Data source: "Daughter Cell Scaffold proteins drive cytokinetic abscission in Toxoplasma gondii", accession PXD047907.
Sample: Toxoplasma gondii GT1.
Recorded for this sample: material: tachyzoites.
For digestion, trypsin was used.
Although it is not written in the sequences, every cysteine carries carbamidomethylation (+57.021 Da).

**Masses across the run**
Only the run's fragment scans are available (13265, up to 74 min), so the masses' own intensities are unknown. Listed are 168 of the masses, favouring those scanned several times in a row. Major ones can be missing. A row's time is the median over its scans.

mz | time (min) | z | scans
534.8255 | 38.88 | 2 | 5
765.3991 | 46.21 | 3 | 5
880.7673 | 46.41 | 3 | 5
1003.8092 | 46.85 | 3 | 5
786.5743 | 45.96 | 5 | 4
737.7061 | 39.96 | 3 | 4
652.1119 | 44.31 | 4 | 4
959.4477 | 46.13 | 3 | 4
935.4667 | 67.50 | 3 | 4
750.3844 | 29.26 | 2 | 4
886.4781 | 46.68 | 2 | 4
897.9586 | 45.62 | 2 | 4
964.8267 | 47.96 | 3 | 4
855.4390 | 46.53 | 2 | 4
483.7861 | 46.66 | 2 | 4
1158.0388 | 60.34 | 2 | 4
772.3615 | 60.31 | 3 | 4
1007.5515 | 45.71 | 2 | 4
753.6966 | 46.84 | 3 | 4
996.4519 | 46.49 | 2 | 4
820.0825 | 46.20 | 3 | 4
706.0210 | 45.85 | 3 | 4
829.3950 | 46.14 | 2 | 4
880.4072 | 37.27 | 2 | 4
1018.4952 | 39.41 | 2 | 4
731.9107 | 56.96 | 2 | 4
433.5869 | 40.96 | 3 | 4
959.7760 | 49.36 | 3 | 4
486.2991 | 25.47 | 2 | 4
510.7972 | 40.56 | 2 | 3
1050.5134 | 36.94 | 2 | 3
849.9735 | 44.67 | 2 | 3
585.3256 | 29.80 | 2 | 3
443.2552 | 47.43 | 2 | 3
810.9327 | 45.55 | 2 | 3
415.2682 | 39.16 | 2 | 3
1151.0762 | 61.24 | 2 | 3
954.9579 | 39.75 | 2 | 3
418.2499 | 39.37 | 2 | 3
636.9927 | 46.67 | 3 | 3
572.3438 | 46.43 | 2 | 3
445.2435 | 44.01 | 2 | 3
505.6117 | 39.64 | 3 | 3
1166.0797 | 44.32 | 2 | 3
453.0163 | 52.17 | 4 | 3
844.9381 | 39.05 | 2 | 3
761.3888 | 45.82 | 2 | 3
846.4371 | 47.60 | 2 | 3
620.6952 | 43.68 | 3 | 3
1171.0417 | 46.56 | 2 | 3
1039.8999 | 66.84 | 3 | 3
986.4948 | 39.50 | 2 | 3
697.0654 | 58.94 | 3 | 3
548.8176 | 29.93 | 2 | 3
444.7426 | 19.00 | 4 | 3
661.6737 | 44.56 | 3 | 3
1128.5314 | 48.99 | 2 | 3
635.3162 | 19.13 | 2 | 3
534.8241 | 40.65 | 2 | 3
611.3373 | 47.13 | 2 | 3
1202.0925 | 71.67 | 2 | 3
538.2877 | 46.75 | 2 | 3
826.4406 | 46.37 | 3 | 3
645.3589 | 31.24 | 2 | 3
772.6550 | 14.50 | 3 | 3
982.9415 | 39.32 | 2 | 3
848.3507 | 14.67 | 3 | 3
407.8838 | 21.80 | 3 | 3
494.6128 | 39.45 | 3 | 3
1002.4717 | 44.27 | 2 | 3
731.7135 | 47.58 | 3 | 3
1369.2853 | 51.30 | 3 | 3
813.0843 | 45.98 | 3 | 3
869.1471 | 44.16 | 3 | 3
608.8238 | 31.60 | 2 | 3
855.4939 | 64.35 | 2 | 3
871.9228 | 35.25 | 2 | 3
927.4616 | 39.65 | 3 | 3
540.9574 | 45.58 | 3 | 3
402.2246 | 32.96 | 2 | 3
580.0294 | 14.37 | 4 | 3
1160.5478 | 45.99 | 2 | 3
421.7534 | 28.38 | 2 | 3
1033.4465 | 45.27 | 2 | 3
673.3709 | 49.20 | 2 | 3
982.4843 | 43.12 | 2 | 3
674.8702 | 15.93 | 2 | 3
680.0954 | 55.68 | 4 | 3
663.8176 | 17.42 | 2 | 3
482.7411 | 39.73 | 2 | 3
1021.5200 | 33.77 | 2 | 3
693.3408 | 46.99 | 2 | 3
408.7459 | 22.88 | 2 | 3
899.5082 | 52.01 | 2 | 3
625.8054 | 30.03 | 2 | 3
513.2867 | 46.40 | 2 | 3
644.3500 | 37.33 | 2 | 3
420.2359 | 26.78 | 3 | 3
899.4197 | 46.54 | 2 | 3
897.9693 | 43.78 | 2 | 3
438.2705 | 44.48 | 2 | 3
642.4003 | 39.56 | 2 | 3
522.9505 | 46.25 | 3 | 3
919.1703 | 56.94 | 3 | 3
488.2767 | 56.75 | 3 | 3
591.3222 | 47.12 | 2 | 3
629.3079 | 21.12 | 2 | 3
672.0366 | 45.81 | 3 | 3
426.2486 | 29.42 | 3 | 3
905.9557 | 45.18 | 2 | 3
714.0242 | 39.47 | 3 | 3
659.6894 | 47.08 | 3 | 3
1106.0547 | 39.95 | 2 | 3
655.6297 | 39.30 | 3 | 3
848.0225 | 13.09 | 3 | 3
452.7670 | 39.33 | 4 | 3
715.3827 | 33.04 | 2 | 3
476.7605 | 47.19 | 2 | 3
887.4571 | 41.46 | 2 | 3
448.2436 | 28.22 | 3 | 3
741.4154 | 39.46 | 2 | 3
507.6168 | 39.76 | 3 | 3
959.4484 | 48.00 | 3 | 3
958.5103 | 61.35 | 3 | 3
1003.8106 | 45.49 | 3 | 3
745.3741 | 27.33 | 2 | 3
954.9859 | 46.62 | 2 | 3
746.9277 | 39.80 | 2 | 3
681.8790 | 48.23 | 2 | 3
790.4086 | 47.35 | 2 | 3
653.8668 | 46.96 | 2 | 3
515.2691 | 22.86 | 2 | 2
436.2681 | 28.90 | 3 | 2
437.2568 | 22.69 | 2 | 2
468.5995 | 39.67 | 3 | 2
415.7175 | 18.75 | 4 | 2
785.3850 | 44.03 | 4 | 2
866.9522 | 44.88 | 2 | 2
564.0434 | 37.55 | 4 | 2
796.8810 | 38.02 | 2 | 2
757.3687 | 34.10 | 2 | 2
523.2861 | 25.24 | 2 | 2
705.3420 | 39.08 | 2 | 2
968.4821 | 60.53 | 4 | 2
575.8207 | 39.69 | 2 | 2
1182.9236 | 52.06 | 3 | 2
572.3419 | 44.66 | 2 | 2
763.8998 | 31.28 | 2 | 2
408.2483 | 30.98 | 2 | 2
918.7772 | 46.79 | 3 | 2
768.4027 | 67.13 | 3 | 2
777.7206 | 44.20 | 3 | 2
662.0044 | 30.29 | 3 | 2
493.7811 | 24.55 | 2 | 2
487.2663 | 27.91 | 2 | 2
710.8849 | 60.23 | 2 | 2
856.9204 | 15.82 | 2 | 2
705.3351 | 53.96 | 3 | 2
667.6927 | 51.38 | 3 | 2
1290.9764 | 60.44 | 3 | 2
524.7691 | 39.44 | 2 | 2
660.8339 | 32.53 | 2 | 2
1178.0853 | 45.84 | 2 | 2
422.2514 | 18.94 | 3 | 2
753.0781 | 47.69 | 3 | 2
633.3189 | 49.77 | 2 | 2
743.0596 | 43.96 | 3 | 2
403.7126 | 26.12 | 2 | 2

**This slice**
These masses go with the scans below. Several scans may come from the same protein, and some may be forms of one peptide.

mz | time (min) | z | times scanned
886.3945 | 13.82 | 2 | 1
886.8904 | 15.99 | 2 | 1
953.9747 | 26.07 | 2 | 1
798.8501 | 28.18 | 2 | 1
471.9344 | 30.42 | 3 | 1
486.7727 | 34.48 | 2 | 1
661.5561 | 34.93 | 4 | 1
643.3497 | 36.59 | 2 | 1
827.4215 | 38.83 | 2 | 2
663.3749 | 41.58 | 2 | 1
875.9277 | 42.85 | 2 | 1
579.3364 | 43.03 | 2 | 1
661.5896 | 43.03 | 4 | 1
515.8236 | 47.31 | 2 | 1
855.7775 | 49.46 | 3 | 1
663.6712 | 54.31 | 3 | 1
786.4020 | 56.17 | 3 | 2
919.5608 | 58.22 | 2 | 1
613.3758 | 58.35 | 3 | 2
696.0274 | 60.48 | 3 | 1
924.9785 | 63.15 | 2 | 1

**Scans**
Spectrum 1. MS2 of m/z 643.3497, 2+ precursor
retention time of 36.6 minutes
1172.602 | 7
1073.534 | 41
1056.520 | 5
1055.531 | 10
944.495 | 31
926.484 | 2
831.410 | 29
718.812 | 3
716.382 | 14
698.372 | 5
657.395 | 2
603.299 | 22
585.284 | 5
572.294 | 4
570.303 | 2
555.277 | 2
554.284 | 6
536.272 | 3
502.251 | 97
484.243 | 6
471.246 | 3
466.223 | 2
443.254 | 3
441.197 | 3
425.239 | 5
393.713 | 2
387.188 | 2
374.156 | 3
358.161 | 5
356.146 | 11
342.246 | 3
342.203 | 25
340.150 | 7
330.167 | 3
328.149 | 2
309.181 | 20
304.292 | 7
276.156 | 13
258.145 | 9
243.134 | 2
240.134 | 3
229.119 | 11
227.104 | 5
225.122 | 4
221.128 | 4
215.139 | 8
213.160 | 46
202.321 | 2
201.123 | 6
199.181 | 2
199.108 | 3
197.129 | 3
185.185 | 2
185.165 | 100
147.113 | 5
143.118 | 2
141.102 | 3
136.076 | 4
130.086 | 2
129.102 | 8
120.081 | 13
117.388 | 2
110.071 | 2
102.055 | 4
Interpreted peaks:
m/z 102.055: immonium E
m/z 129.102: y1-H2O+
m/z 130.086: y1-NH3+
m/z 147.113: y1+
m/z 185.165: a2+
m/z 197.129: internal-LT-H2O
m/z 199.108: internal-TP
m/z 201.123: internal-VE-CO
m/z 213.160: b2+
m/z 215.139: internal-LT
m/z 225.122: internal-EL-H2O
m/z 227.104: internal-PE
m/z 229.119: internal-VE
m/z 243.134: internal-EL
m/z 258.145: y2-H2O+
m/z 276.156: y2+
m/z 328.149: internal-TPE
m/z 330.167: internal-DLT
m/z 340.150: internal-ELD-H2O
m/z 342.203: b3+
m/z 356.146: internal-PEE
m/z 358.161: internal-ELD
m/z 387.188: y3-H2O+
m/z 471.246: internal-ELDL
m/z 484.243: y4-H2O+
m/z 502.251: y4+
m/z 585.284: y5-H2O+
m/z 603.299: y5+
m/z 698.372: y6-H2O+
m/z 716.382: y6+
m/z 831.410: y7+
m/z 926.484: y8-H2O+
m/z 944.495: y8+
m/z 1055.531: y9-H2O+
m/z 1056.520: y9-NH3+
m/z 1073.534: y9+
m/z 1172.602: y10+
Sequences that fit: {"IVELDLTPEEK": "99%"}
From: L-lactate dehydrogenase (TGGT1_318430, S7UKG5)

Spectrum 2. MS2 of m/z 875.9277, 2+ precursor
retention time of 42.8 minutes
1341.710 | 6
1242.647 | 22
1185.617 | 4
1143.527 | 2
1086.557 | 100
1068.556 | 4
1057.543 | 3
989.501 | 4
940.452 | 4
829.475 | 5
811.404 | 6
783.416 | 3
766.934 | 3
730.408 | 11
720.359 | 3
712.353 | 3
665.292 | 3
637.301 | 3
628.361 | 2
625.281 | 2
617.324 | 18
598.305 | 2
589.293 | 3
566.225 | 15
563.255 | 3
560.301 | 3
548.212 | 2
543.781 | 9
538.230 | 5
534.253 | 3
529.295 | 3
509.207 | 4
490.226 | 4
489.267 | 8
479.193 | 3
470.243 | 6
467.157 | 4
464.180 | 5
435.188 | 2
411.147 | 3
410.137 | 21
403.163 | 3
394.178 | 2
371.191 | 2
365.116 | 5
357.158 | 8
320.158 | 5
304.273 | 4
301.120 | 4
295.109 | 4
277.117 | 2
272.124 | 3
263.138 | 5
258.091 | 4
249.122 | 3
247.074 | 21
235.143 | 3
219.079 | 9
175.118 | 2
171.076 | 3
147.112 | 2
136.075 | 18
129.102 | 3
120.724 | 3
Interpreted peaks:
m/z 129.102: y1-H2O+
m/z 136.075: immonium Y
m/z 147.112: y1+
m/z 219.079: a2+
m/z 235.143: internal-YV-CO
m/z 247.074: b2+
m/z 258.091: internal-PC
m/z 263.138: internal-YV
m/z 295.109: internal-MY
m/z 320.158: internal-YVG
m/z 357.158: internal-VPC
m/z 394.178: internal-MYV
m/z 410.137: b3+
m/z 470.243: internal-PCVI
m/z 489.267: y5+
m/z 509.207: b4+
m/z 538.230: a5+
m/z 543.781: y11++
m/z 548.212: b5-H2O+
m/z 560.301: y6+
m/z 566.225: b5+
m/z 617.324: y7+
m/z 637.301: a6+
m/z 665.292: b6+
m/z 730.408: y8+
m/z 829.475: y9+
m/z 989.501: y10+
m/z 1068.556: y11-H2O+
m/z 1086.557: y11+
m/z 1185.617: y12+
m/z 1242.647: y13+
m/z 1341.710: y14+
Sequences that fit: {"DMYVGVPCVIGAGGVEK": "99%"}
From: L-lactate dehydrogenase (TGGT1_318430, S7UKG5)

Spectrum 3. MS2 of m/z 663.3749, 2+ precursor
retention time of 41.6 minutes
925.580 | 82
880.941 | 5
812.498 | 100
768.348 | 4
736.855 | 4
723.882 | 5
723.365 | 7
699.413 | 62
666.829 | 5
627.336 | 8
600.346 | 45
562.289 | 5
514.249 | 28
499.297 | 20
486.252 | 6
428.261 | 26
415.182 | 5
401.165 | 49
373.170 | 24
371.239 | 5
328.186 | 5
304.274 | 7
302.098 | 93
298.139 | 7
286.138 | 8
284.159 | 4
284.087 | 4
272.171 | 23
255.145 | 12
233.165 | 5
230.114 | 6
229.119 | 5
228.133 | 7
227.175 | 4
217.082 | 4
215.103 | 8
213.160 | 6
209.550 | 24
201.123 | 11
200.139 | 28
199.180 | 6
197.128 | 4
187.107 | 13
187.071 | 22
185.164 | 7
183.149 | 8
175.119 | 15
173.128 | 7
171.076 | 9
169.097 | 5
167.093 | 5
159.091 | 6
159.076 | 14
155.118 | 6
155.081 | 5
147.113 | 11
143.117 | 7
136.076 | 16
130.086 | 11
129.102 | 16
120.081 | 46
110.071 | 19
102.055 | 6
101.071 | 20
Interpreted peaks:
m/z 159.076: a2+
m/z 173.128: internal-VT-CO
m/z 175.119: y1+
m/z 185.164: internal-VI-CO
m/z 187.071: b2+
m/z 187.107: internal-DV-CO
m/z 197.128: internal-VP
m/z 199.180: internal-II-CO
m/z 201.123: internal-VT
m/z 213.160: internal-VI
m/z 215.103: internal-DV
m/z 227.175: internal-II
m/z 228.133: internal-AGV
m/z 230.114: internal-TAG
m/z 255.145: y2-NH3+
m/z 272.171: y2+
m/z 284.087: b3-H2O+
m/z 286.138: internal-ADV
m/z 302.098: b3+
m/z 328.186: internal-DVI
m/z 371.239: y3+
m/z 373.170: a4+
m/z 401.165: b4+
m/z 428.261: y4+
m/z 486.252: a5+
m/z 499.297: y5+
m/z 514.249: b5+
m/z 600.346: y6+
m/z 627.336: b6+
m/z 699.413: y7+
m/z 812.498: y8+
m/z 925.580: y9+
Sequences that fit: {"DADVIIVTAGVPR": "99%"}
From: L-lactate dehydrogenase (TGGT1_318430, S7UKG5)

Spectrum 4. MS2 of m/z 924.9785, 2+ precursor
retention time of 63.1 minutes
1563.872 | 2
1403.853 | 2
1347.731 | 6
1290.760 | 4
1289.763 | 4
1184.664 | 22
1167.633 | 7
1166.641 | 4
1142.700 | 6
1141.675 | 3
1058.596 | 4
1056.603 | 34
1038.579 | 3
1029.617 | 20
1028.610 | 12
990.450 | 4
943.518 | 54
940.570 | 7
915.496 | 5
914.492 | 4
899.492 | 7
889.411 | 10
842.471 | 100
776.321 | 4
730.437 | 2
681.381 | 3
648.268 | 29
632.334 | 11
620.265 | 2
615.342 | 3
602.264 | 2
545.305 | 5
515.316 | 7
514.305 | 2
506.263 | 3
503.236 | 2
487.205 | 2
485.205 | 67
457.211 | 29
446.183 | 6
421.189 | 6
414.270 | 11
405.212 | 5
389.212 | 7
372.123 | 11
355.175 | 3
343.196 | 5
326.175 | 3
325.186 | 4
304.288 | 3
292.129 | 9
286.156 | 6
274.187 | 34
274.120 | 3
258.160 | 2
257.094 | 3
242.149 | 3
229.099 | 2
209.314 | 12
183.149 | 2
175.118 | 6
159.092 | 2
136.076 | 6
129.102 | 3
Interpreted peaks:
m/z 136.076: immonium Y
m/z 175.118: y1+
m/z 242.149: internal-QL
m/z 274.120: b2+
m/z 274.187: y2+
m/z 292.129: internal-YQ
m/z 325.186: internal-QLT-H2O
m/z 343.196: internal-QLT
m/z 389.212: y3+
m/z 405.212: internal-LYQ
m/z 506.263: internal-YQLT
m/z 545.305: y5+
m/z 632.334: y6+
m/z 776.321: b6-NH3+
m/z 842.471: y8+
m/z 889.411: b7-NH3+
m/z 943.518: y9+
m/z 990.450: b8-NH3+
m/z 1056.603: y10+
m/z 1166.641: y11-H2O+
m/z 1167.633: y11-NH3+
m/z 1184.664: y11+
m/z 1347.731: y12+
Sequences that fit: {"CLDLYQLTPISGVDVR": "99%"}
From: L-lactate dehydrogenase (TGGT1_318430, S7UKG5)
Probable co-eluting peptide: VWCLFLPFGLVTPGIK, 2+, precursor 924.02. Ions: b2+ 286.156, y4+ 414.270, b3+ 446.183, y5+ 515.316, y10+ 1028.610

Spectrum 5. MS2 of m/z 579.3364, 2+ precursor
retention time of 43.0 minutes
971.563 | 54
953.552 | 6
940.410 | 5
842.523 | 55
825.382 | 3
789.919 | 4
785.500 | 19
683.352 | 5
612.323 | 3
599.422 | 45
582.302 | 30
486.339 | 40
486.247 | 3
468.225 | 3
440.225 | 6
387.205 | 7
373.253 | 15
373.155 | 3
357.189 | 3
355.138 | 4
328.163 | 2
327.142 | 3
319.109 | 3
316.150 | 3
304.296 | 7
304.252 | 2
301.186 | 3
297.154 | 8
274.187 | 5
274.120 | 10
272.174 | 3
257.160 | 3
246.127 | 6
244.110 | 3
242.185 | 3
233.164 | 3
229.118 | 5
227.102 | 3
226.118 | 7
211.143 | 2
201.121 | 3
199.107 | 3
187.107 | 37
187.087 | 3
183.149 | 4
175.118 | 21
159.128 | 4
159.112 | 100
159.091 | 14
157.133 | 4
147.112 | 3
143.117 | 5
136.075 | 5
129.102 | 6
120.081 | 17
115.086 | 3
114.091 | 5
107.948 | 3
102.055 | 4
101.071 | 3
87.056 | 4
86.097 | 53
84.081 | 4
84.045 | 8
Interpreted peaks:
m/z 84.045: immonium E-H2O
m/z 86.097: immonium L/I
m/z 102.055: immonium E
m/z 159.091: immonium W
m/z 159.112: a2+
m/z 175.118: y1+
m/z 187.107: b2+
m/z 201.121: internal-VE-CO
m/z 229.118: internal-VE
m/z 244.110: internal-GW
m/z 257.160: y2-NH3+
m/z 274.187: y2+
m/z 316.150: b3+
m/z 357.189: internal-GWI
m/z 373.253: y3+
m/z 486.339: y4+
m/z 599.422: y5+
m/z 785.500: y6+
m/z 842.523: y7+
m/z 953.552: y8-H2O+
m/z 971.563: y8+
Sequences that fit: {"SVEGWIIVVR": "99%"}
From: RNA-binding protein 8A family protein (TGGT1_233230, S7V3Q8)

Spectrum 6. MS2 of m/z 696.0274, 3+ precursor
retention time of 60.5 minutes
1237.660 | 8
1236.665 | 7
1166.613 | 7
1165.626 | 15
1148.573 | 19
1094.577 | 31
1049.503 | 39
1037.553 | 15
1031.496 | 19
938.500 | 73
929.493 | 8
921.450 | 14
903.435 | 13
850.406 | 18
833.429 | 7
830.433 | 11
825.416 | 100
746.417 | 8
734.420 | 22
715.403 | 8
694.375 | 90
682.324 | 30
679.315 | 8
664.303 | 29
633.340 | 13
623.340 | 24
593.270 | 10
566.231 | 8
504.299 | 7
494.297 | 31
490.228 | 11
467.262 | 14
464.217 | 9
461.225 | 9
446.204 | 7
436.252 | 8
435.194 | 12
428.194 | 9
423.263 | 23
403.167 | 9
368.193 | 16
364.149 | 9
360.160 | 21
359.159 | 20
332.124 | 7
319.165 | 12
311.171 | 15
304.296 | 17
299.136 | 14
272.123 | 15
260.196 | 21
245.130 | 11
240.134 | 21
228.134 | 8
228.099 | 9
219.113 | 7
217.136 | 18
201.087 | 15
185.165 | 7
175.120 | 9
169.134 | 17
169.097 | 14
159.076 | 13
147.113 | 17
Interpreted peaks:
m/z 147.113: y1+
m/z 159.076: b2+
m/z 169.097: internal-AP
m/z 201.087: internal-AE
m/z 217.136: internal-LM-CO
m/z 219.113: internal-AF
m/z 228.099: b3-H2O+
m/z 228.134: internal-AGV
m/z 240.134: internal-APA
m/z 245.130: internal-LM
m/z 260.196: y2+
m/z 272.123: internal-AEA
m/z 299.136: b4-H2O+
m/z 311.171: internal-APAA
m/z 332.124: internal-MAE
m/z 364.149: internal-EAY
m/z 368.193: internal-PAAAG
m/z 403.167: internal-MAEA
m/z 423.263: y3+
m/z 446.204: b5-H2O+
m/z 464.217: b5+
m/z 467.262: internal-PAAAGV
m/z 494.297: y4+
m/z 593.270: b6-H2O+
m/z 623.340: y5+
m/z 664.303: b7-H2O+
m/z 682.324: b7+
m/z 694.375: y6+
m/z 825.416: y7+
m/z 850.406: b9+
m/z 903.435: b10-H2O+
m/z 921.450: b10+
m/z 938.500: y8+
m/z 1031.496: b12-H2O+
m/z 1049.503: b12+
m/z 1148.573: b13+
m/z 1165.626: y11+
m/z 1236.665: y12+
m/z 1237.660: y12+ isotope
Sequences that fit: {"TGSAFFAPAAAGVLMAEAYLK": "99%"}
From: L-lactate dehydrogenase (TGGT1_318430, S7UKG5)

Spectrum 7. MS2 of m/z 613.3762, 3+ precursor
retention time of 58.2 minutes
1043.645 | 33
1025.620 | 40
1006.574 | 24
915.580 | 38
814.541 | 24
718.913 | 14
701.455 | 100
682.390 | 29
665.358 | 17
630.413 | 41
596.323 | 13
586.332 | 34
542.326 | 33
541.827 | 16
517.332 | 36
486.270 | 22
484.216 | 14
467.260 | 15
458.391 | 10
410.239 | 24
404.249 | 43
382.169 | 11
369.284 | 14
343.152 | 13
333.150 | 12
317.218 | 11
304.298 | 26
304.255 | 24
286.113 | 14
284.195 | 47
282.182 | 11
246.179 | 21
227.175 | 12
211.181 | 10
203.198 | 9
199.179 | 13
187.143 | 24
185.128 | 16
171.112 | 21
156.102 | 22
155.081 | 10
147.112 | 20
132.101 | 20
Interpreted peaks:
m/z 147.112: y1+
m/z 171.112: b2+
m/z 185.128: internal-LA
m/z 199.179: internal-LI-CO
m/z 227.175: internal-LI
m/z 246.179: y2+
m/z 284.195: b3+
m/z 286.113: internal-GGGN
m/z 317.218: y3+
m/z 404.249: y4+
m/z 517.332: y5+
m/z 630.413: y6+
m/z 665.358: b8-NH3+
m/z 682.390: b8+
m/z 701.455: y7+
m/z 814.541: y8+
m/z 915.580: y9+
m/z 1006.574: b12-H2O+
m/z 1025.620: y11-H2O+
m/z 1043.645: y11+
Sequences that fit: {"IGLIGGGNIGATLALLSAVK": "99%"}
From: L-lactate dehydrogenase (TGGT1_318430, S7UKG5)

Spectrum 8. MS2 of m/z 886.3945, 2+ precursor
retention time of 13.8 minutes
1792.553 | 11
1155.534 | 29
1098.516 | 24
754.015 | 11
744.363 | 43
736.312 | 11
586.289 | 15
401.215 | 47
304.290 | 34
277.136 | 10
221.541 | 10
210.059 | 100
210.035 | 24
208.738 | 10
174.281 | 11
Interpreted peaks:
m/z 401.215: y3+
m/z 586.289: y5+
m/z 744.363: y7+
m/z 1098.516: y10+
m/z 1155.534: y11+
Sequences that fit: {"ETTGNNGPEQGTGQPER": "90%"}
From: ADA2-A transcriptional co-activator SAGA component (TGGT1_217050, S7VUP8)

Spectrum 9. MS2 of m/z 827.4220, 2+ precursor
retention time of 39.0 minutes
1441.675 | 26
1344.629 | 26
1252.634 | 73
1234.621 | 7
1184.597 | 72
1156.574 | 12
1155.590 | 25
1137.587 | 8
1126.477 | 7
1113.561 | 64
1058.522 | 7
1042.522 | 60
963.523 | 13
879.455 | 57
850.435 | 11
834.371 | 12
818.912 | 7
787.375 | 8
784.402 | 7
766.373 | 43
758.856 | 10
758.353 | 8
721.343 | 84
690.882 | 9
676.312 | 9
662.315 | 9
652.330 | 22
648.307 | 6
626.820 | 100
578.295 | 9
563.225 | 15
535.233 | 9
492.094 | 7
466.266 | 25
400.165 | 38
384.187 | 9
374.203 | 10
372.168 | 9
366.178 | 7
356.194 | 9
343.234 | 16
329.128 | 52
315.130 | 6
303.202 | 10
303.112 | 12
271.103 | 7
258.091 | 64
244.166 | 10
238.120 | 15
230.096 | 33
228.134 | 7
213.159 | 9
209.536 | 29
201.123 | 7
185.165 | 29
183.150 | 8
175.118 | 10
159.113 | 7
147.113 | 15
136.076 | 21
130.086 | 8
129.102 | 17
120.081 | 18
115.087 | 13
Interpreted peaks:
m/z 129.102: y1-H2O+
m/z 130.086: y1-NH3+
m/z 136.076: immonium Y
m/z 147.113: y1+
m/z 185.165: a2+
m/z 213.159: b2+
m/z 228.134: internal-LN
m/z 230.096: internal-PC-CO
m/z 258.091: internal-PC
m/z 303.112: internal-CAA
m/z 303.202: y3+
m/z 329.128: internal-PCA
m/z 400.165: internal-PCAA
m/z 466.266: y4+
m/z 563.225: internal-PCAAY
m/z 652.330: y6+
m/z 676.312: internal-PCAAYL
m/z 721.343: y13++
m/z 766.373: y7+
m/z 818.912: prec-NH3++
m/z 879.455: y8+
m/z 1042.522: y9+
m/z 1113.561: y10+
m/z 1184.597: y11+
m/z 1344.629: y12+
m/z 1441.675: y13+
Sequences that fit: {"VLPCAAYLNGEYGVK": "99%"}
From: L-lactate dehydrogenase (TGGT1_318430, S7UKG5)

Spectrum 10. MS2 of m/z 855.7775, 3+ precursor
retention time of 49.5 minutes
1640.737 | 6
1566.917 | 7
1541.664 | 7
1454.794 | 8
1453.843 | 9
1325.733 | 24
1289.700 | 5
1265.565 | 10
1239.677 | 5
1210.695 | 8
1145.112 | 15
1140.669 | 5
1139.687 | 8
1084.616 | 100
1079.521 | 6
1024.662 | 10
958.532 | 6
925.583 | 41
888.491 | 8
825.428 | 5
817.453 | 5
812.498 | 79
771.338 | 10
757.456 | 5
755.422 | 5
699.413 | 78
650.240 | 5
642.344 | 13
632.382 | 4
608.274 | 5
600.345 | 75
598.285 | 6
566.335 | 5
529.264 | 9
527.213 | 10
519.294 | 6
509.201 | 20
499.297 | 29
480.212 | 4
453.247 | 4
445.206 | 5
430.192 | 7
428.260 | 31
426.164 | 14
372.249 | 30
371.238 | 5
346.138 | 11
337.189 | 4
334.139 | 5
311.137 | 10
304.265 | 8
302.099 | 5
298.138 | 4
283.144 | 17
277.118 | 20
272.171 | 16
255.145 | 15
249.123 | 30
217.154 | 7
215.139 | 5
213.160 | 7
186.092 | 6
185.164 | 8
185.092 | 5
Relative to scan 3, the neutral mass is about 1239.58 Da heavier. Shared peaks include scan 3's y2+, y3+, y4+, y5+, y6+, y7+, y8+ and y9+. Moved by the same mass: that scan's b3+ to 1541.664 (b14+ here), b4+ to 1640.737 (b15+ here).
Interpreted peaks:
m/z 185.164: internal-VL-CO
m/z 213.160: internal-VL
m/z 249.123: a2+
m/z 255.145: y2-NH3+
m/z 272.171: y2+
m/z 277.118: b2+
m/z 302.099: internal-DAD
m/z 334.139: b3+
m/z 371.238: y3+
m/z 428.260: y4+
m/z 430.192: internal-KDAD
m/z 499.297: y5+
m/z 600.345: y6+
m/z 650.240: b6+
m/z 699.413: y7+
m/z 771.338: b14++
m/z 812.498: y8+
m/z 925.583: y9+
m/z 958.532: y18++
m/z 1139.687: y11+
m/z 1145.112: y22++
m/z 1325.733: y13+
m/z 1453.843: y14+
m/z 1541.664: b14+
m/z 1566.917: y15+
m/z 1640.737: b15+
Sequences that fit: {"FEGSNDYSVLKDADVIIVTAGVPR": "99%"}
From: L-lactate dehydrogenase (TGGT1_318430, S7UKG5)

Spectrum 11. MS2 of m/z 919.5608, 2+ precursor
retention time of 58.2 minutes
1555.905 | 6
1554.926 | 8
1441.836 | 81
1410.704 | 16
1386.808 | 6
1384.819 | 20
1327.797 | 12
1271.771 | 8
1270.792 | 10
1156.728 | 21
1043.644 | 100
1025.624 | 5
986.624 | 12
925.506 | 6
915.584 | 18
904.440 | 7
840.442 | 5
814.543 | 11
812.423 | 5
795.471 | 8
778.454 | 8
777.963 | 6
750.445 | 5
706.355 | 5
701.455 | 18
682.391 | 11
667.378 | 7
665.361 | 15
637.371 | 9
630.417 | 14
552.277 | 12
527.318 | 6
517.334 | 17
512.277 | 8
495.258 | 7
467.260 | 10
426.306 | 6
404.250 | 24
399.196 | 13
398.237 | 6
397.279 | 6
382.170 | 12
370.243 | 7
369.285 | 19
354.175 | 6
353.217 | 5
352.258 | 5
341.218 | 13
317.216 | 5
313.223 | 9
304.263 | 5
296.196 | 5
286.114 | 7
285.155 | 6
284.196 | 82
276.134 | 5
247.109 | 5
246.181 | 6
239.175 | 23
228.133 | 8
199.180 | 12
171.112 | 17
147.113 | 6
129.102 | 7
The same neutral mass as scan 7, at another charge and at about the same time. Shared peaks include scan 7's y3+, y4+, y5+, y6+, y7+, y8+, y9+ and y11+.
Interpreted peaks:
m/z 129.102: y1-H2O+
m/z 147.113: y1+
m/z 171.112: b2+
m/z 228.133: internal-NI
m/z 246.181: y2+
m/z 284.196: b3+
m/z 285.155: internal-GNI
m/z 286.114: internal-GGGN
m/z 317.216: y3+
m/z 341.218: internal-GLIG
m/z 369.285: a4+
m/z 397.279: b4+
m/z 404.250: y4+
m/z 517.334: y5+
m/z 630.417: y6+
m/z 665.361: b8-NH3+
m/z 682.391: b8+
m/z 701.455: y7+
m/z 777.963: y17++
m/z 795.471: b9+
m/z 814.543: y8+
m/z 915.584: y9+
m/z 986.624: y10+
m/z 1043.644: y11+
m/z 1156.728: y12+
m/z 1327.797: y14+
m/z 1384.819: y15+
m/z 1441.836: y16+
m/z 1554.926: y17+
Sequences that fit: {"IGLIGGGNIGATLALLSAVK": "99%"}
From: L-lactate dehydrogenase (TGGT1_318430, S7UKG5)

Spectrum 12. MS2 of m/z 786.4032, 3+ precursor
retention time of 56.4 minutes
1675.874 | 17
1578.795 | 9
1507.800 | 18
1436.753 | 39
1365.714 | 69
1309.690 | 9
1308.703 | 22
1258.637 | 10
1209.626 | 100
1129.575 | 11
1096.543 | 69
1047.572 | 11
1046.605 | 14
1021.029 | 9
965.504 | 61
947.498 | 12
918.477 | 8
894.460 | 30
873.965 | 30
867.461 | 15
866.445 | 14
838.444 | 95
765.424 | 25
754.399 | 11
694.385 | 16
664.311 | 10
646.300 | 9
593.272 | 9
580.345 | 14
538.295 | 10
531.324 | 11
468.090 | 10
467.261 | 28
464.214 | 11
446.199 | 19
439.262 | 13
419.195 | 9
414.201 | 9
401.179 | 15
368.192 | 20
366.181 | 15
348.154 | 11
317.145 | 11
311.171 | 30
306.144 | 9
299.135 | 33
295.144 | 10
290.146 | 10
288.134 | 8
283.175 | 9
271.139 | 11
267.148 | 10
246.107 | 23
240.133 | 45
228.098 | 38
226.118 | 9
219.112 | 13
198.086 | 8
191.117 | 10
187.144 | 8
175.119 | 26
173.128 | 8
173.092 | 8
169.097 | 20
Against scan 6, this peptide measures about 271.13 Da heavier. The peaks in common include that scan's b5+. Moved by the same mass: scan 6's y2+ to 531.324 (y4+ here), y3+ to 694.385 (y5+ here), y4+ to 765.424 (y6+ here), y5+ to 894.460 (y7+ here), y6+ to 965.504 (y8+ here).
Interpreted peaks:
m/z 169.097: internal-AP
m/z 175.119: y1+
m/z 191.117: internal-AF-CO
m/z 219.112: internal-AF
m/z 228.098: b3-H2O+
m/z 240.133: internal-APA
m/z 246.107: b3+
m/z 267.148: internal-FF-CO
m/z 271.139: internal-AAAG
m/z 288.134: internal-SAF-H2O
m/z 290.146: y2+
m/z 295.144: internal-FF
m/z 299.135: b4-H2O+
m/z 306.144: internal-SAF
m/z 311.171: internal-APAA
m/z 317.145: b4+
m/z 366.181: internal-AFF
m/z 368.192: internal-PAAAG
m/z 446.199: b5-H2O+
m/z 464.214: b5+
m/z 467.261: internal-PAAAGV
m/z 531.324: y4+
m/z 593.272: b6-H2O+
m/z 664.311: b7-H2O+
m/z 694.385: y5+
m/z 754.399: y14++
m/z 765.424: y6+
m/z 838.444: y16++
m/z 873.965: y17++
m/z 894.460: y7+
m/z 947.498: y18++
m/z 965.504: y8+
m/z 1021.029: y19++
m/z 1096.543: y9+
m/z 1209.626: y10+
m/z 1308.703: y11+
m/z 1365.714: y12+
m/z 1436.753: y13+
m/z 1507.800: y14+
m/z 1675.874: y16+
Sequences that fit: {"TGSAFFAPAAAGVLMAEAYLKDR": "99%"}
From: L-lactate dehydrogenase (TGGT1_318430, S7UKG5)

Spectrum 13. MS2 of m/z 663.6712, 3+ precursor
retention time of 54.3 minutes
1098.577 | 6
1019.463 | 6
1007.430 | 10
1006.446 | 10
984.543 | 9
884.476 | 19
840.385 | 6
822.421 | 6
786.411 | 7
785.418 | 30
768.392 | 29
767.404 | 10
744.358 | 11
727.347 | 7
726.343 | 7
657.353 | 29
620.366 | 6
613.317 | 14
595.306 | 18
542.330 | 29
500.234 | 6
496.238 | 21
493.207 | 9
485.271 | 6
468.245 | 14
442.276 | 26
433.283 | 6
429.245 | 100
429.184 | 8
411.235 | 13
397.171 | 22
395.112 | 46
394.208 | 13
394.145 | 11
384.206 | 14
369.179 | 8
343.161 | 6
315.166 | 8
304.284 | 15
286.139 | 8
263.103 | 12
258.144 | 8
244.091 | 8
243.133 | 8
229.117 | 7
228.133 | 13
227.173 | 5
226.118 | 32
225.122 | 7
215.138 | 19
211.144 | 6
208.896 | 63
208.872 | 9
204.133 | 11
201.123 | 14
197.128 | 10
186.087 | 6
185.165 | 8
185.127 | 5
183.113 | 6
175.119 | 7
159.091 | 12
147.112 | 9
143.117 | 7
Interpreted peaks:
m/z 147.112: y1+
m/z 186.087: internal-QG
m/z 201.123: internal-DL-CO
m/z 204.133: y2+
m/z 211.144: internal-LP
m/z 215.138: a2+
m/z 225.122: b2-H2O+
m/z 226.118: internal-PQ
m/z 228.133: internal-VQ
m/z 229.117: internal-DL
m/z 243.133: b2+
m/z 244.091: internal-QD
m/z 263.103: internal-FD
m/z 286.139: internal-LGD
m/z 315.166: y3-NH3+
m/z 343.161: internal-VQD
m/z 384.206: y7-H2O++
m/z 397.171: b4-H2O+
m/z 411.235: y4-H2O+
m/z 429.245: y4+
m/z 493.207: internal-VMFD
m/z 496.238: b5-H2O+
m/z 542.330: y5+
m/z 595.306: b6-H2O+
m/z 613.317: b6+
m/z 657.353: y6+
m/z 726.343: b7-H2O+
m/z 744.358: b7+
m/z 767.404: y7-H2O+
m/z 768.392: y7-NH3+
m/z 785.418: y7+
m/z 884.476: y8+
m/z 1006.446: b9+
m/z 1098.577: y10+
Sequences that fit: {"ELGDVVMFDVVQDLPQGK": "99%"}
From: L-lactate dehydrogenase (TGGT1_318430, S7UKG5)

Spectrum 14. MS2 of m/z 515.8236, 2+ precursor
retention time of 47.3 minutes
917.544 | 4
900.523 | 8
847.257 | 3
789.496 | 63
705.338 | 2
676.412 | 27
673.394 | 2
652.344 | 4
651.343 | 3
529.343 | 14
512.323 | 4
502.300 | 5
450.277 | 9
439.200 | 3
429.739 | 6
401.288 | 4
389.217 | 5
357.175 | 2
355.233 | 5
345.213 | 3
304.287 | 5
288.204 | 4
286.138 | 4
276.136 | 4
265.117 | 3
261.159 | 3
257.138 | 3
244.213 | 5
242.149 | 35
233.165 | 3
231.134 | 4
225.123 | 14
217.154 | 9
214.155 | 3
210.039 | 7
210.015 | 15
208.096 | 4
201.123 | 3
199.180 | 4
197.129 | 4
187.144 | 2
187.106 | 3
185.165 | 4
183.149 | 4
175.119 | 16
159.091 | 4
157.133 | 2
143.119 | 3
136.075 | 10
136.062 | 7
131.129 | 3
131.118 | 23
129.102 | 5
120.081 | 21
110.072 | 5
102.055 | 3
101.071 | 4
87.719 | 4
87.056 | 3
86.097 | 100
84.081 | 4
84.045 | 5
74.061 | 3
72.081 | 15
Interpreted peaks:
m/z 84.045: immonium Q-NH3
m/z 86.097: immonium L/I
m/z 101.071: immonium Q
m/z 120.081: immonium F
m/z 175.119: y1+
m/z 214.155: a2+
m/z 225.123: b2-NH3+
m/z 233.165: internal-LF-CO
m/z 242.149: b2+
m/z 261.159: internal-LF
m/z 276.136: internal-FQ
m/z 288.204: y2+
m/z 355.233: b3+
m/z 389.217: internal-QLF
m/z 401.288: y3+
m/z 502.300: b4+
m/z 512.323: y4-NH3+
m/z 529.343: y4+
m/z 676.412: y5+
m/z 789.496: y6+
m/z 900.523: y7-NH3+
m/z 917.544: y7+
Sequences that fit: {"LQLFQLLR": "99%"}
From: Nucleolar GTP-binding protein 2 (TGGT1_305750, S7UI53)

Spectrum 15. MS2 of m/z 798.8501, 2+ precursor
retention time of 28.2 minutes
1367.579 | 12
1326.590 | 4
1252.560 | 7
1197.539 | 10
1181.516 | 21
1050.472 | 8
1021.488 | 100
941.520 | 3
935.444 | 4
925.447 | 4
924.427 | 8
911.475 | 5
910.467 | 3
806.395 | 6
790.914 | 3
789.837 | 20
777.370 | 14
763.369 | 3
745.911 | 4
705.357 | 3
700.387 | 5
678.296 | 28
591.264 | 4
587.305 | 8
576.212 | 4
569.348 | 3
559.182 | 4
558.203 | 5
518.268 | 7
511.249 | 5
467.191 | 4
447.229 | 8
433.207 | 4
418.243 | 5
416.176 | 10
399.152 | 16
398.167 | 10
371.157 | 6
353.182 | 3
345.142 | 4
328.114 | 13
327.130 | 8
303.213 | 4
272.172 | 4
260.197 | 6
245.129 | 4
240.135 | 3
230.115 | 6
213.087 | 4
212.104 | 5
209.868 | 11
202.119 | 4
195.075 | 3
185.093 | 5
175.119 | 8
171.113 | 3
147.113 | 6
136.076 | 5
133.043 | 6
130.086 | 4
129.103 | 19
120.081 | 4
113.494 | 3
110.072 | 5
Interpreted peaks:
m/z 120.081: immonium F
m/z 133.043: immonium C(cam)
m/z 175.119: y1+
m/z 202.119: a2+
m/z 212.104: b2-H2O+
m/z 213.087: b2-NH3+
m/z 230.115: b2+
m/z 245.129: internal-PF
m/z 327.130: b3-H2O+
m/z 328.114: b3-NH3+
m/z 345.142: b3+
m/z 398.167: b4-H2O+
m/z 399.152: b4-NH3+
m/z 416.176: b4+
m/z 447.229: y5+
m/z 511.249: y10++
m/z 518.268: y6+
m/z 558.203: b5-H2O+
m/z 559.182: b5-NH3+
m/z 576.212: b5+
m/z 591.264: y11++
m/z 678.296: y7+
m/z 777.370: y8+
m/z 789.837: prec-H2O++
m/z 924.427: y9+
m/z 1021.488: y10+
m/z 1181.516: y11+
m/z 1252.560: y12+
m/z 1367.579: y13+
Sequences that fit: {"QTDACPFVCAGASGR": "99%"}
From: Putative quinone oxidoreductase (TGGT1_244870B, S7W7H5)

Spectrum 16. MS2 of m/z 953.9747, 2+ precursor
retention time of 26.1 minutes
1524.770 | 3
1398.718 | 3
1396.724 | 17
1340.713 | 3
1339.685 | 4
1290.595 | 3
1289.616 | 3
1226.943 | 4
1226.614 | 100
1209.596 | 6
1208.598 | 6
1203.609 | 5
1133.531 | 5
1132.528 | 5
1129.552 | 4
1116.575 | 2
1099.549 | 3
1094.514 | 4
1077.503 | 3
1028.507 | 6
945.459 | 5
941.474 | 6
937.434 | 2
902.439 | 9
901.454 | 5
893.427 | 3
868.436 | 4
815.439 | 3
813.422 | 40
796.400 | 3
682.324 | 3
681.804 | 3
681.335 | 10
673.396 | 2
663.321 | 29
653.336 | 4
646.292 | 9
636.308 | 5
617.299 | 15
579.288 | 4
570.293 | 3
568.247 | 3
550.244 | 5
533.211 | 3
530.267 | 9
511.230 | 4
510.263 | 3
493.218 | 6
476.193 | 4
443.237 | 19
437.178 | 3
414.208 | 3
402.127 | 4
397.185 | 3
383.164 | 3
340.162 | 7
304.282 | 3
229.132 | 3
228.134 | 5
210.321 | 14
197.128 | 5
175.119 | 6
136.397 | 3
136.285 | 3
Interpreted peaks:
m/z 175.119: y1+
m/z 197.128: internal-PV
m/z 340.162: internal-PGGQ
m/z 383.164: b6+
m/z 397.185: internal-PGGQG
m/z 443.237: y4+
m/z 493.218: b7-H2O+
m/z 510.263: internal-PGGQGL
m/z 511.230: b7+
m/z 530.267: y5+
m/z 550.244: b8-H2O+
m/z 568.247: b8+
m/z 617.299: y6+
m/z 653.336: a9+
m/z 663.321: b9-H2O+
m/z 681.335: b9+
m/z 796.400: y8-NH3+
m/z 813.422: y8+
m/z 868.436: y18++
m/z 941.474: y9+
m/z 945.459: prec-NH3++
m/z 1028.507: y10+
m/z 1077.503: b13-NH3+
m/z 1094.514: b13+
m/z 1129.552: y11+
m/z 1208.598: y12-H2O+
m/z 1209.596: y12-NH3+
m/z 1226.614: y12+
m/z 1339.685: y13+
m/z 1396.724: y14+
m/z 1524.770: y15+
Sequences that fit: {"GGGPGGQGLPTSQPVSSPGNR": "99%"}
From: ADA2-A transcriptional co-activator SAGA component (TGGT1_217050, S7VUP8)

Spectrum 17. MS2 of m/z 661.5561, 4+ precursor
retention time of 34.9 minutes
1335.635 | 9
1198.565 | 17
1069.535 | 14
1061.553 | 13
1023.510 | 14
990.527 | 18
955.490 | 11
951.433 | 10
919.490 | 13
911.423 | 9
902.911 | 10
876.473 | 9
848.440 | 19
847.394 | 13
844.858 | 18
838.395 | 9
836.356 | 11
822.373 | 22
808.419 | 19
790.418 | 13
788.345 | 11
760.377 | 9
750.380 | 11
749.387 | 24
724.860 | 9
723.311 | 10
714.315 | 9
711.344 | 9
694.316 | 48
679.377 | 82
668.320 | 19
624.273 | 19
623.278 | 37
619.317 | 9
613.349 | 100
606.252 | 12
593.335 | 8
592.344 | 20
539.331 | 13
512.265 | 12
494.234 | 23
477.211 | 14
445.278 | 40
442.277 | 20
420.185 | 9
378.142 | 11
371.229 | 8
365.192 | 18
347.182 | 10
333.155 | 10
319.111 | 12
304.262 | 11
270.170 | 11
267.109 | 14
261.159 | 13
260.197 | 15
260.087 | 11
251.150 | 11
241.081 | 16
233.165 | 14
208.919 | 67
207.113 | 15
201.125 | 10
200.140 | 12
Interpreted peaks:
m/z 200.140: a2+
m/z 251.150: internal-LH
m/z 260.197: y2+
m/z 267.109: internal-HE
m/z 333.155: internal-FGQ
m/z 347.182: b3-H2O+
m/z 365.192: b3+
m/z 371.229: y3-NH3+
m/z 420.185: internal-SFGQ
m/z 445.278: y4+
m/z 477.211: b4-NH3+
m/z 494.234: b4+
m/z 592.344: y5+
m/z 606.252: b5-NH3+
m/z 623.278: b5+
m/z 668.320: y11++
m/z 679.377: y6+
m/z 694.316: b6+
m/z 714.315: b12-H2O++
m/z 723.311: b12++
m/z 724.860: y12++
m/z 790.418: y7-H2O+
m/z 808.419: y7+
m/z 822.373: b7+
m/z 836.356: b14-NH3++
m/z 844.858: b14++
m/z 902.911: y15-NH3++
m/z 911.423: y15++
m/z 955.490: y8+
m/z 1069.535: y9+
m/z 1198.565: y10+
m/z 1335.635: y11+
Sequences that fit: {"NLHEEAQEEDIHENFESFGQIK": "99%"}
From: RNA-binding protein 8A family protein (TGGT1_233230, S7V3Q8)

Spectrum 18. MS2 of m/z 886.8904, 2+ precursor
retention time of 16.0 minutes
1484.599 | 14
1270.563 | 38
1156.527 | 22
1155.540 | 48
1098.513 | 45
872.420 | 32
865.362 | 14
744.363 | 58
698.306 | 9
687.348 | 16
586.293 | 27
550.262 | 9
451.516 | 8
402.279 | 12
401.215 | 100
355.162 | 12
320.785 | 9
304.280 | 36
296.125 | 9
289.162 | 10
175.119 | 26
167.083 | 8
Against scan 8, this peptide measures about 0.99 Da heavier. Recurring here: that scan's y3+, y5+, y7+, y10+ and y11+.
Interpreted peaks:
m/z 175.119: y1+
m/z 355.162: internal-PEQ
m/z 401.215: y3+
m/z 586.293: y5+
m/z 687.348: y6+
m/z 744.363: y7+
m/z 872.420: y8+
m/z 1098.513: y10+
m/z 1155.540: y11+
m/z 1270.563: y12+
Sequences that fit: {"ETTGNN[+0.9840]GPEQGTGQPER": "90%"}
From: ADA2-A transcriptional co-activator SAGA component (TGGT1_217050, S7VUP8)

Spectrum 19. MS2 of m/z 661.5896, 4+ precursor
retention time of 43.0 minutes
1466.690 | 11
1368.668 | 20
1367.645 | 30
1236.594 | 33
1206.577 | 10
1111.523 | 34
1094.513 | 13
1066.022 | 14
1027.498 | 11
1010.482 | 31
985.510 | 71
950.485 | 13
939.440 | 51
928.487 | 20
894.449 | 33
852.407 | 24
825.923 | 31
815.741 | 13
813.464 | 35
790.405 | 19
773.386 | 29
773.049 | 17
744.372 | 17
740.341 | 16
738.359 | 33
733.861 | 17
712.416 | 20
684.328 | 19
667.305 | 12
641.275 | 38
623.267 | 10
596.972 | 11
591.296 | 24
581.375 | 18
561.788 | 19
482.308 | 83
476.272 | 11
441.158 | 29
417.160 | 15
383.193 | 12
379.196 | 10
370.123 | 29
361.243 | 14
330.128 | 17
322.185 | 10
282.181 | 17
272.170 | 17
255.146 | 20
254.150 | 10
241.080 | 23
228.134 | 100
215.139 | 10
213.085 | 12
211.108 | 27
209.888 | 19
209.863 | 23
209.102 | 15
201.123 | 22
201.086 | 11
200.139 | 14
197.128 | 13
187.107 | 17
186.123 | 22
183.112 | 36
Interpreted peaks:
m/z 187.107: internal-VS
m/z 197.128: internal-VP
m/z 200.139: a2+
m/z 209.102: internal-HA
m/z 211.108: b2-NH3+
m/z 228.134: b2+
m/z 255.146: y2-NH3+
m/z 272.170: y2+
m/z 322.185: internal-IHA
m/z 330.128: internal-VDD
m/z 417.160: internal-SVDD
m/z 482.308: y4+
m/z 561.788: y10++
m/z 581.375: y5+
m/z 684.328: y13++
m/z 712.416: y6+
m/z 733.861: y14++
m/z 773.049: y22+++
m/z 773.386: y22+++ isotope
m/z 790.405: y15++
m/z 813.464: y7+
m/z 825.923: y16++
m/z 894.449: y17++
m/z 928.487: y8+
m/z 985.510: y9+
m/z 1066.022: y20++
m/z 1367.645: y13+
Sequences that fit: {"LNVSVDDIHALVMGGHGDTMVPLPR": "99%"}
From: L-lactate dehydrogenase (TGGT1_318430, S7UKG5)

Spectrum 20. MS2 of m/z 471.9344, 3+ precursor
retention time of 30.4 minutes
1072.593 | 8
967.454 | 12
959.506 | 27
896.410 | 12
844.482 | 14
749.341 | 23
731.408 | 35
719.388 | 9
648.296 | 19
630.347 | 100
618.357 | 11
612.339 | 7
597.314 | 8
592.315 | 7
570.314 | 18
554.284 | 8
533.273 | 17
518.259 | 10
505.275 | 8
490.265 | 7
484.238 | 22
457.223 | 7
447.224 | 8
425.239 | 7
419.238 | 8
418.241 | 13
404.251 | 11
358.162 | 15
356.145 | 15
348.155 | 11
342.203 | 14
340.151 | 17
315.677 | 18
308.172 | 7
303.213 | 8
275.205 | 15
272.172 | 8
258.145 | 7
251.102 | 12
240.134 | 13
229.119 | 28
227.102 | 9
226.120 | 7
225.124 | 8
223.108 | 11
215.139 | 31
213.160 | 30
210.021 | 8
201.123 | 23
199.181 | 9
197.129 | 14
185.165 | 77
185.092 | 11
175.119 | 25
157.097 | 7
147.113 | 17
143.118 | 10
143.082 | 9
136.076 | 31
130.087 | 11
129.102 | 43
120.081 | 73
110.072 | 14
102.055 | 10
Compared with scan 1, this peptide measures about 128.10 Da heavier. Recurring here: scan 1's b2+, b3+ and y1+. Moved by the same mass: scan 1's y2+ to 404.251 (y3+ here), y4+ to 630.347 (y5+ here), y6+ to 844.482 (y7+ here), y7+ to 959.506 (y8+ here), y8+ to 1072.593 (y9+ here).
Interpreted peaks:
m/z 102.055: immonium E
m/z 129.102: y1-H2O+
m/z 130.087: y1-NH3+
m/z 147.113: y1+
m/z 185.165: a2+
m/z 213.160: b2+
m/z 258.145: y4-H2O++
m/z 275.205: y2+
m/z 315.677: y5++
m/z 340.151: internal-ELD-H2O
m/z 342.203: b3+
m/z 356.145: internal-PEE
m/z 358.162: internal-ELD
m/z 404.251: y3+
m/z 484.238: internal-PEEK
m/z 570.314: b5+
m/z 592.315: y10-H2O++
m/z 612.339: y5-H2O+
m/z 630.347: y5+
m/z 844.482: y7+
m/z 959.506: y8+
m/z 1072.593: y9+
Sequences that fit: {"IVELDLTPEEKK": "99%"}
From: L-lactate dehydrogenase (TGGT1_318430, S7UKG5)

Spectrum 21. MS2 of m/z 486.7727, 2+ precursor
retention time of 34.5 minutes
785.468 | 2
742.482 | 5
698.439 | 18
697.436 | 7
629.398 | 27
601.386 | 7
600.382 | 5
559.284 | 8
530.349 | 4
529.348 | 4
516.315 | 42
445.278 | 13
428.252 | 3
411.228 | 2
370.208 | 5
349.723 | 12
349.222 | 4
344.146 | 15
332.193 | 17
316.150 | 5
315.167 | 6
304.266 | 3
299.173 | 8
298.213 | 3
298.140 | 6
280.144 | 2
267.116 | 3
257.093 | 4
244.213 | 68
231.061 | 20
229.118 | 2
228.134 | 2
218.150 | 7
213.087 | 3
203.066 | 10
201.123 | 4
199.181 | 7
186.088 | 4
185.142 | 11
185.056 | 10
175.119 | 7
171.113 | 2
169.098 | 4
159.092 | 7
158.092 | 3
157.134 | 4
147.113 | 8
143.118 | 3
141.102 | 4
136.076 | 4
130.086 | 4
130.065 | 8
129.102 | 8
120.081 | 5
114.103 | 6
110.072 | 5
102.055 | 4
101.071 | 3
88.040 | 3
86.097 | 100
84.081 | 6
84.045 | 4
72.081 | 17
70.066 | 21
Interpreted peaks:
m/z 84.081: immonium K-NH3
m/z 86.097: immonium L/I
m/z 88.040: a1+
m/z 129.102: y1-H2O+
m/z 130.086: y1-NH3+
m/z 147.113: y1+
m/z 158.092: internal-NA-CO
m/z 186.088: internal-NA
m/z 201.123: y2-NH3+
m/z 203.066: a2+
m/z 218.150: y2+
m/z 228.134: internal-IN
m/z 229.118: internal-DL
m/z 231.061: b2+
m/z 298.213: internal-LLA
m/z 299.173: internal-AIN
m/z 315.167: y3-NH3+
m/z 316.150: a3+
m/z 332.193: y3+
m/z 344.146: b3+
m/z 370.208: internal-AINA
m/z 428.252: y4-NH3+
m/z 445.278: y4+
m/z 516.315: y5+
m/z 629.398: y6+
m/z 742.482: y7+
Sequences that fit: {"DDLLAINAK": "99%"}
From: L-lactate dehydrogenase (TGGT1_318430, S7UKG5)

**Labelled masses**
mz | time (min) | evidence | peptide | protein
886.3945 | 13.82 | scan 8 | ETTGNNGPEQGTGQPER | ADA2-A transcriptional co-activator SAGA component (S7VUP8)
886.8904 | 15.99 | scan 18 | ETTGNN[+0.9840]GPEQGTGQPER | ADA2-A transcriptional co-activator SAGA component (S7VUP8)
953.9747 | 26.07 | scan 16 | GGGPGGQGLPTSQPVSSPGNR | ADA2-A transcriptional co-activator SAGA component (S7VUP8)
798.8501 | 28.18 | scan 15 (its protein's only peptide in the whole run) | QTDACPFVCAGASGR | Putative quinone oxidoreductase (S7W7H5) (rests on one peptide)
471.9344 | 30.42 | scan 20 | IVELDLTPEEKK | L-lactate dehydrogenase (S7UKG5)
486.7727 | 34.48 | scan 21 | DDLLAINAK | L-lactate dehydrogenase (S7UKG5)
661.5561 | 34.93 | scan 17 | NLHEEAQEEDIHENFESFGQIK | RNA-binding protein 8A family protein (S7V3Q8)
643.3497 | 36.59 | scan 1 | IVELDLTPEEK | L-lactate dehydrogenase (S7UKG5)
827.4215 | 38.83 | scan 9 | VLPCAAYLNGEYGVK | L-lactate dehydrogenase (S7UKG5)
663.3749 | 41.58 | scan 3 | DADVIIVTAGVPR | L-lactate dehydrogenase (S7UKG5)
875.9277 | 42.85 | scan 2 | DMYVGVPCVIGAGGVEK | L-lactate dehydrogenase (S7UKG5)
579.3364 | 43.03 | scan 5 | SVEGWIIVVR | RNA-binding protein 8A family protein (S7V3Q8)
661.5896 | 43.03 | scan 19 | LNVSVDDIHALVMGGHGDTMVPLPR | L-lactate dehydrogenase (S7UKG5)
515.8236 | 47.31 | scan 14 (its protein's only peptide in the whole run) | LQLFQLLR | Nucleolar GTP-binding protein 2 (S7UI53) (rests on one peptide)
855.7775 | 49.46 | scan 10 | FEGSNDYSVLKDADVIIVTAGVPR | L-lactate dehydrogenase (S7UKG5)
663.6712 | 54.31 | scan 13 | ELGDVVMFDVVQDLPQGK | L-lactate dehydrogenase (S7UKG5)
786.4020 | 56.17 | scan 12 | TGSAFFAPAAAGVLMAEAYLKDR | L-lactate dehydrogenase (S7UKG5)
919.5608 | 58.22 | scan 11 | IGLIGGGNIGATLALLSAVK | L-lactate dehydrogenase (S7UKG5)
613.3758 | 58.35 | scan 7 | IGLIGGGNIGATLALLSAVK | L-lactate dehydrogenase (S7UKG5)
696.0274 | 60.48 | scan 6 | TGSAFFAPAAAGVLMAEAYLK | L-lactate dehydrogenase (S7UKG5)
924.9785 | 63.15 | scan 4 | CLDLYQLTPISGVDVR | L-lactate dehydrogenase (S7UKG5)

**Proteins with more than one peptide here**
- Scans 1, 2, 3, 4, 6, 7, 9, 10, 11, 12, 13, 19, 20 and 21: 13 peptides of L-lactate dehydrogenase (TGGT1_318430, S7UKG5). These scans cover residues 201-278, 285-293, 356-380, 423-445 and 448-491 of its 511 residues.
- Scans 5 and 17: 2 peptides of RNA-binding protein 8A family protein (TGGT1_233230, S7V3Q8). These scans cover residues 71-102 of its 162 residues.
- Scans 8, 16 and 18: 2 peptides of ADA2-A transcriptional co-activator SAGA component (TGGT1_217050, S7VUP8). These scans cover residues 8-28 and 265-281 of its 1212 residues.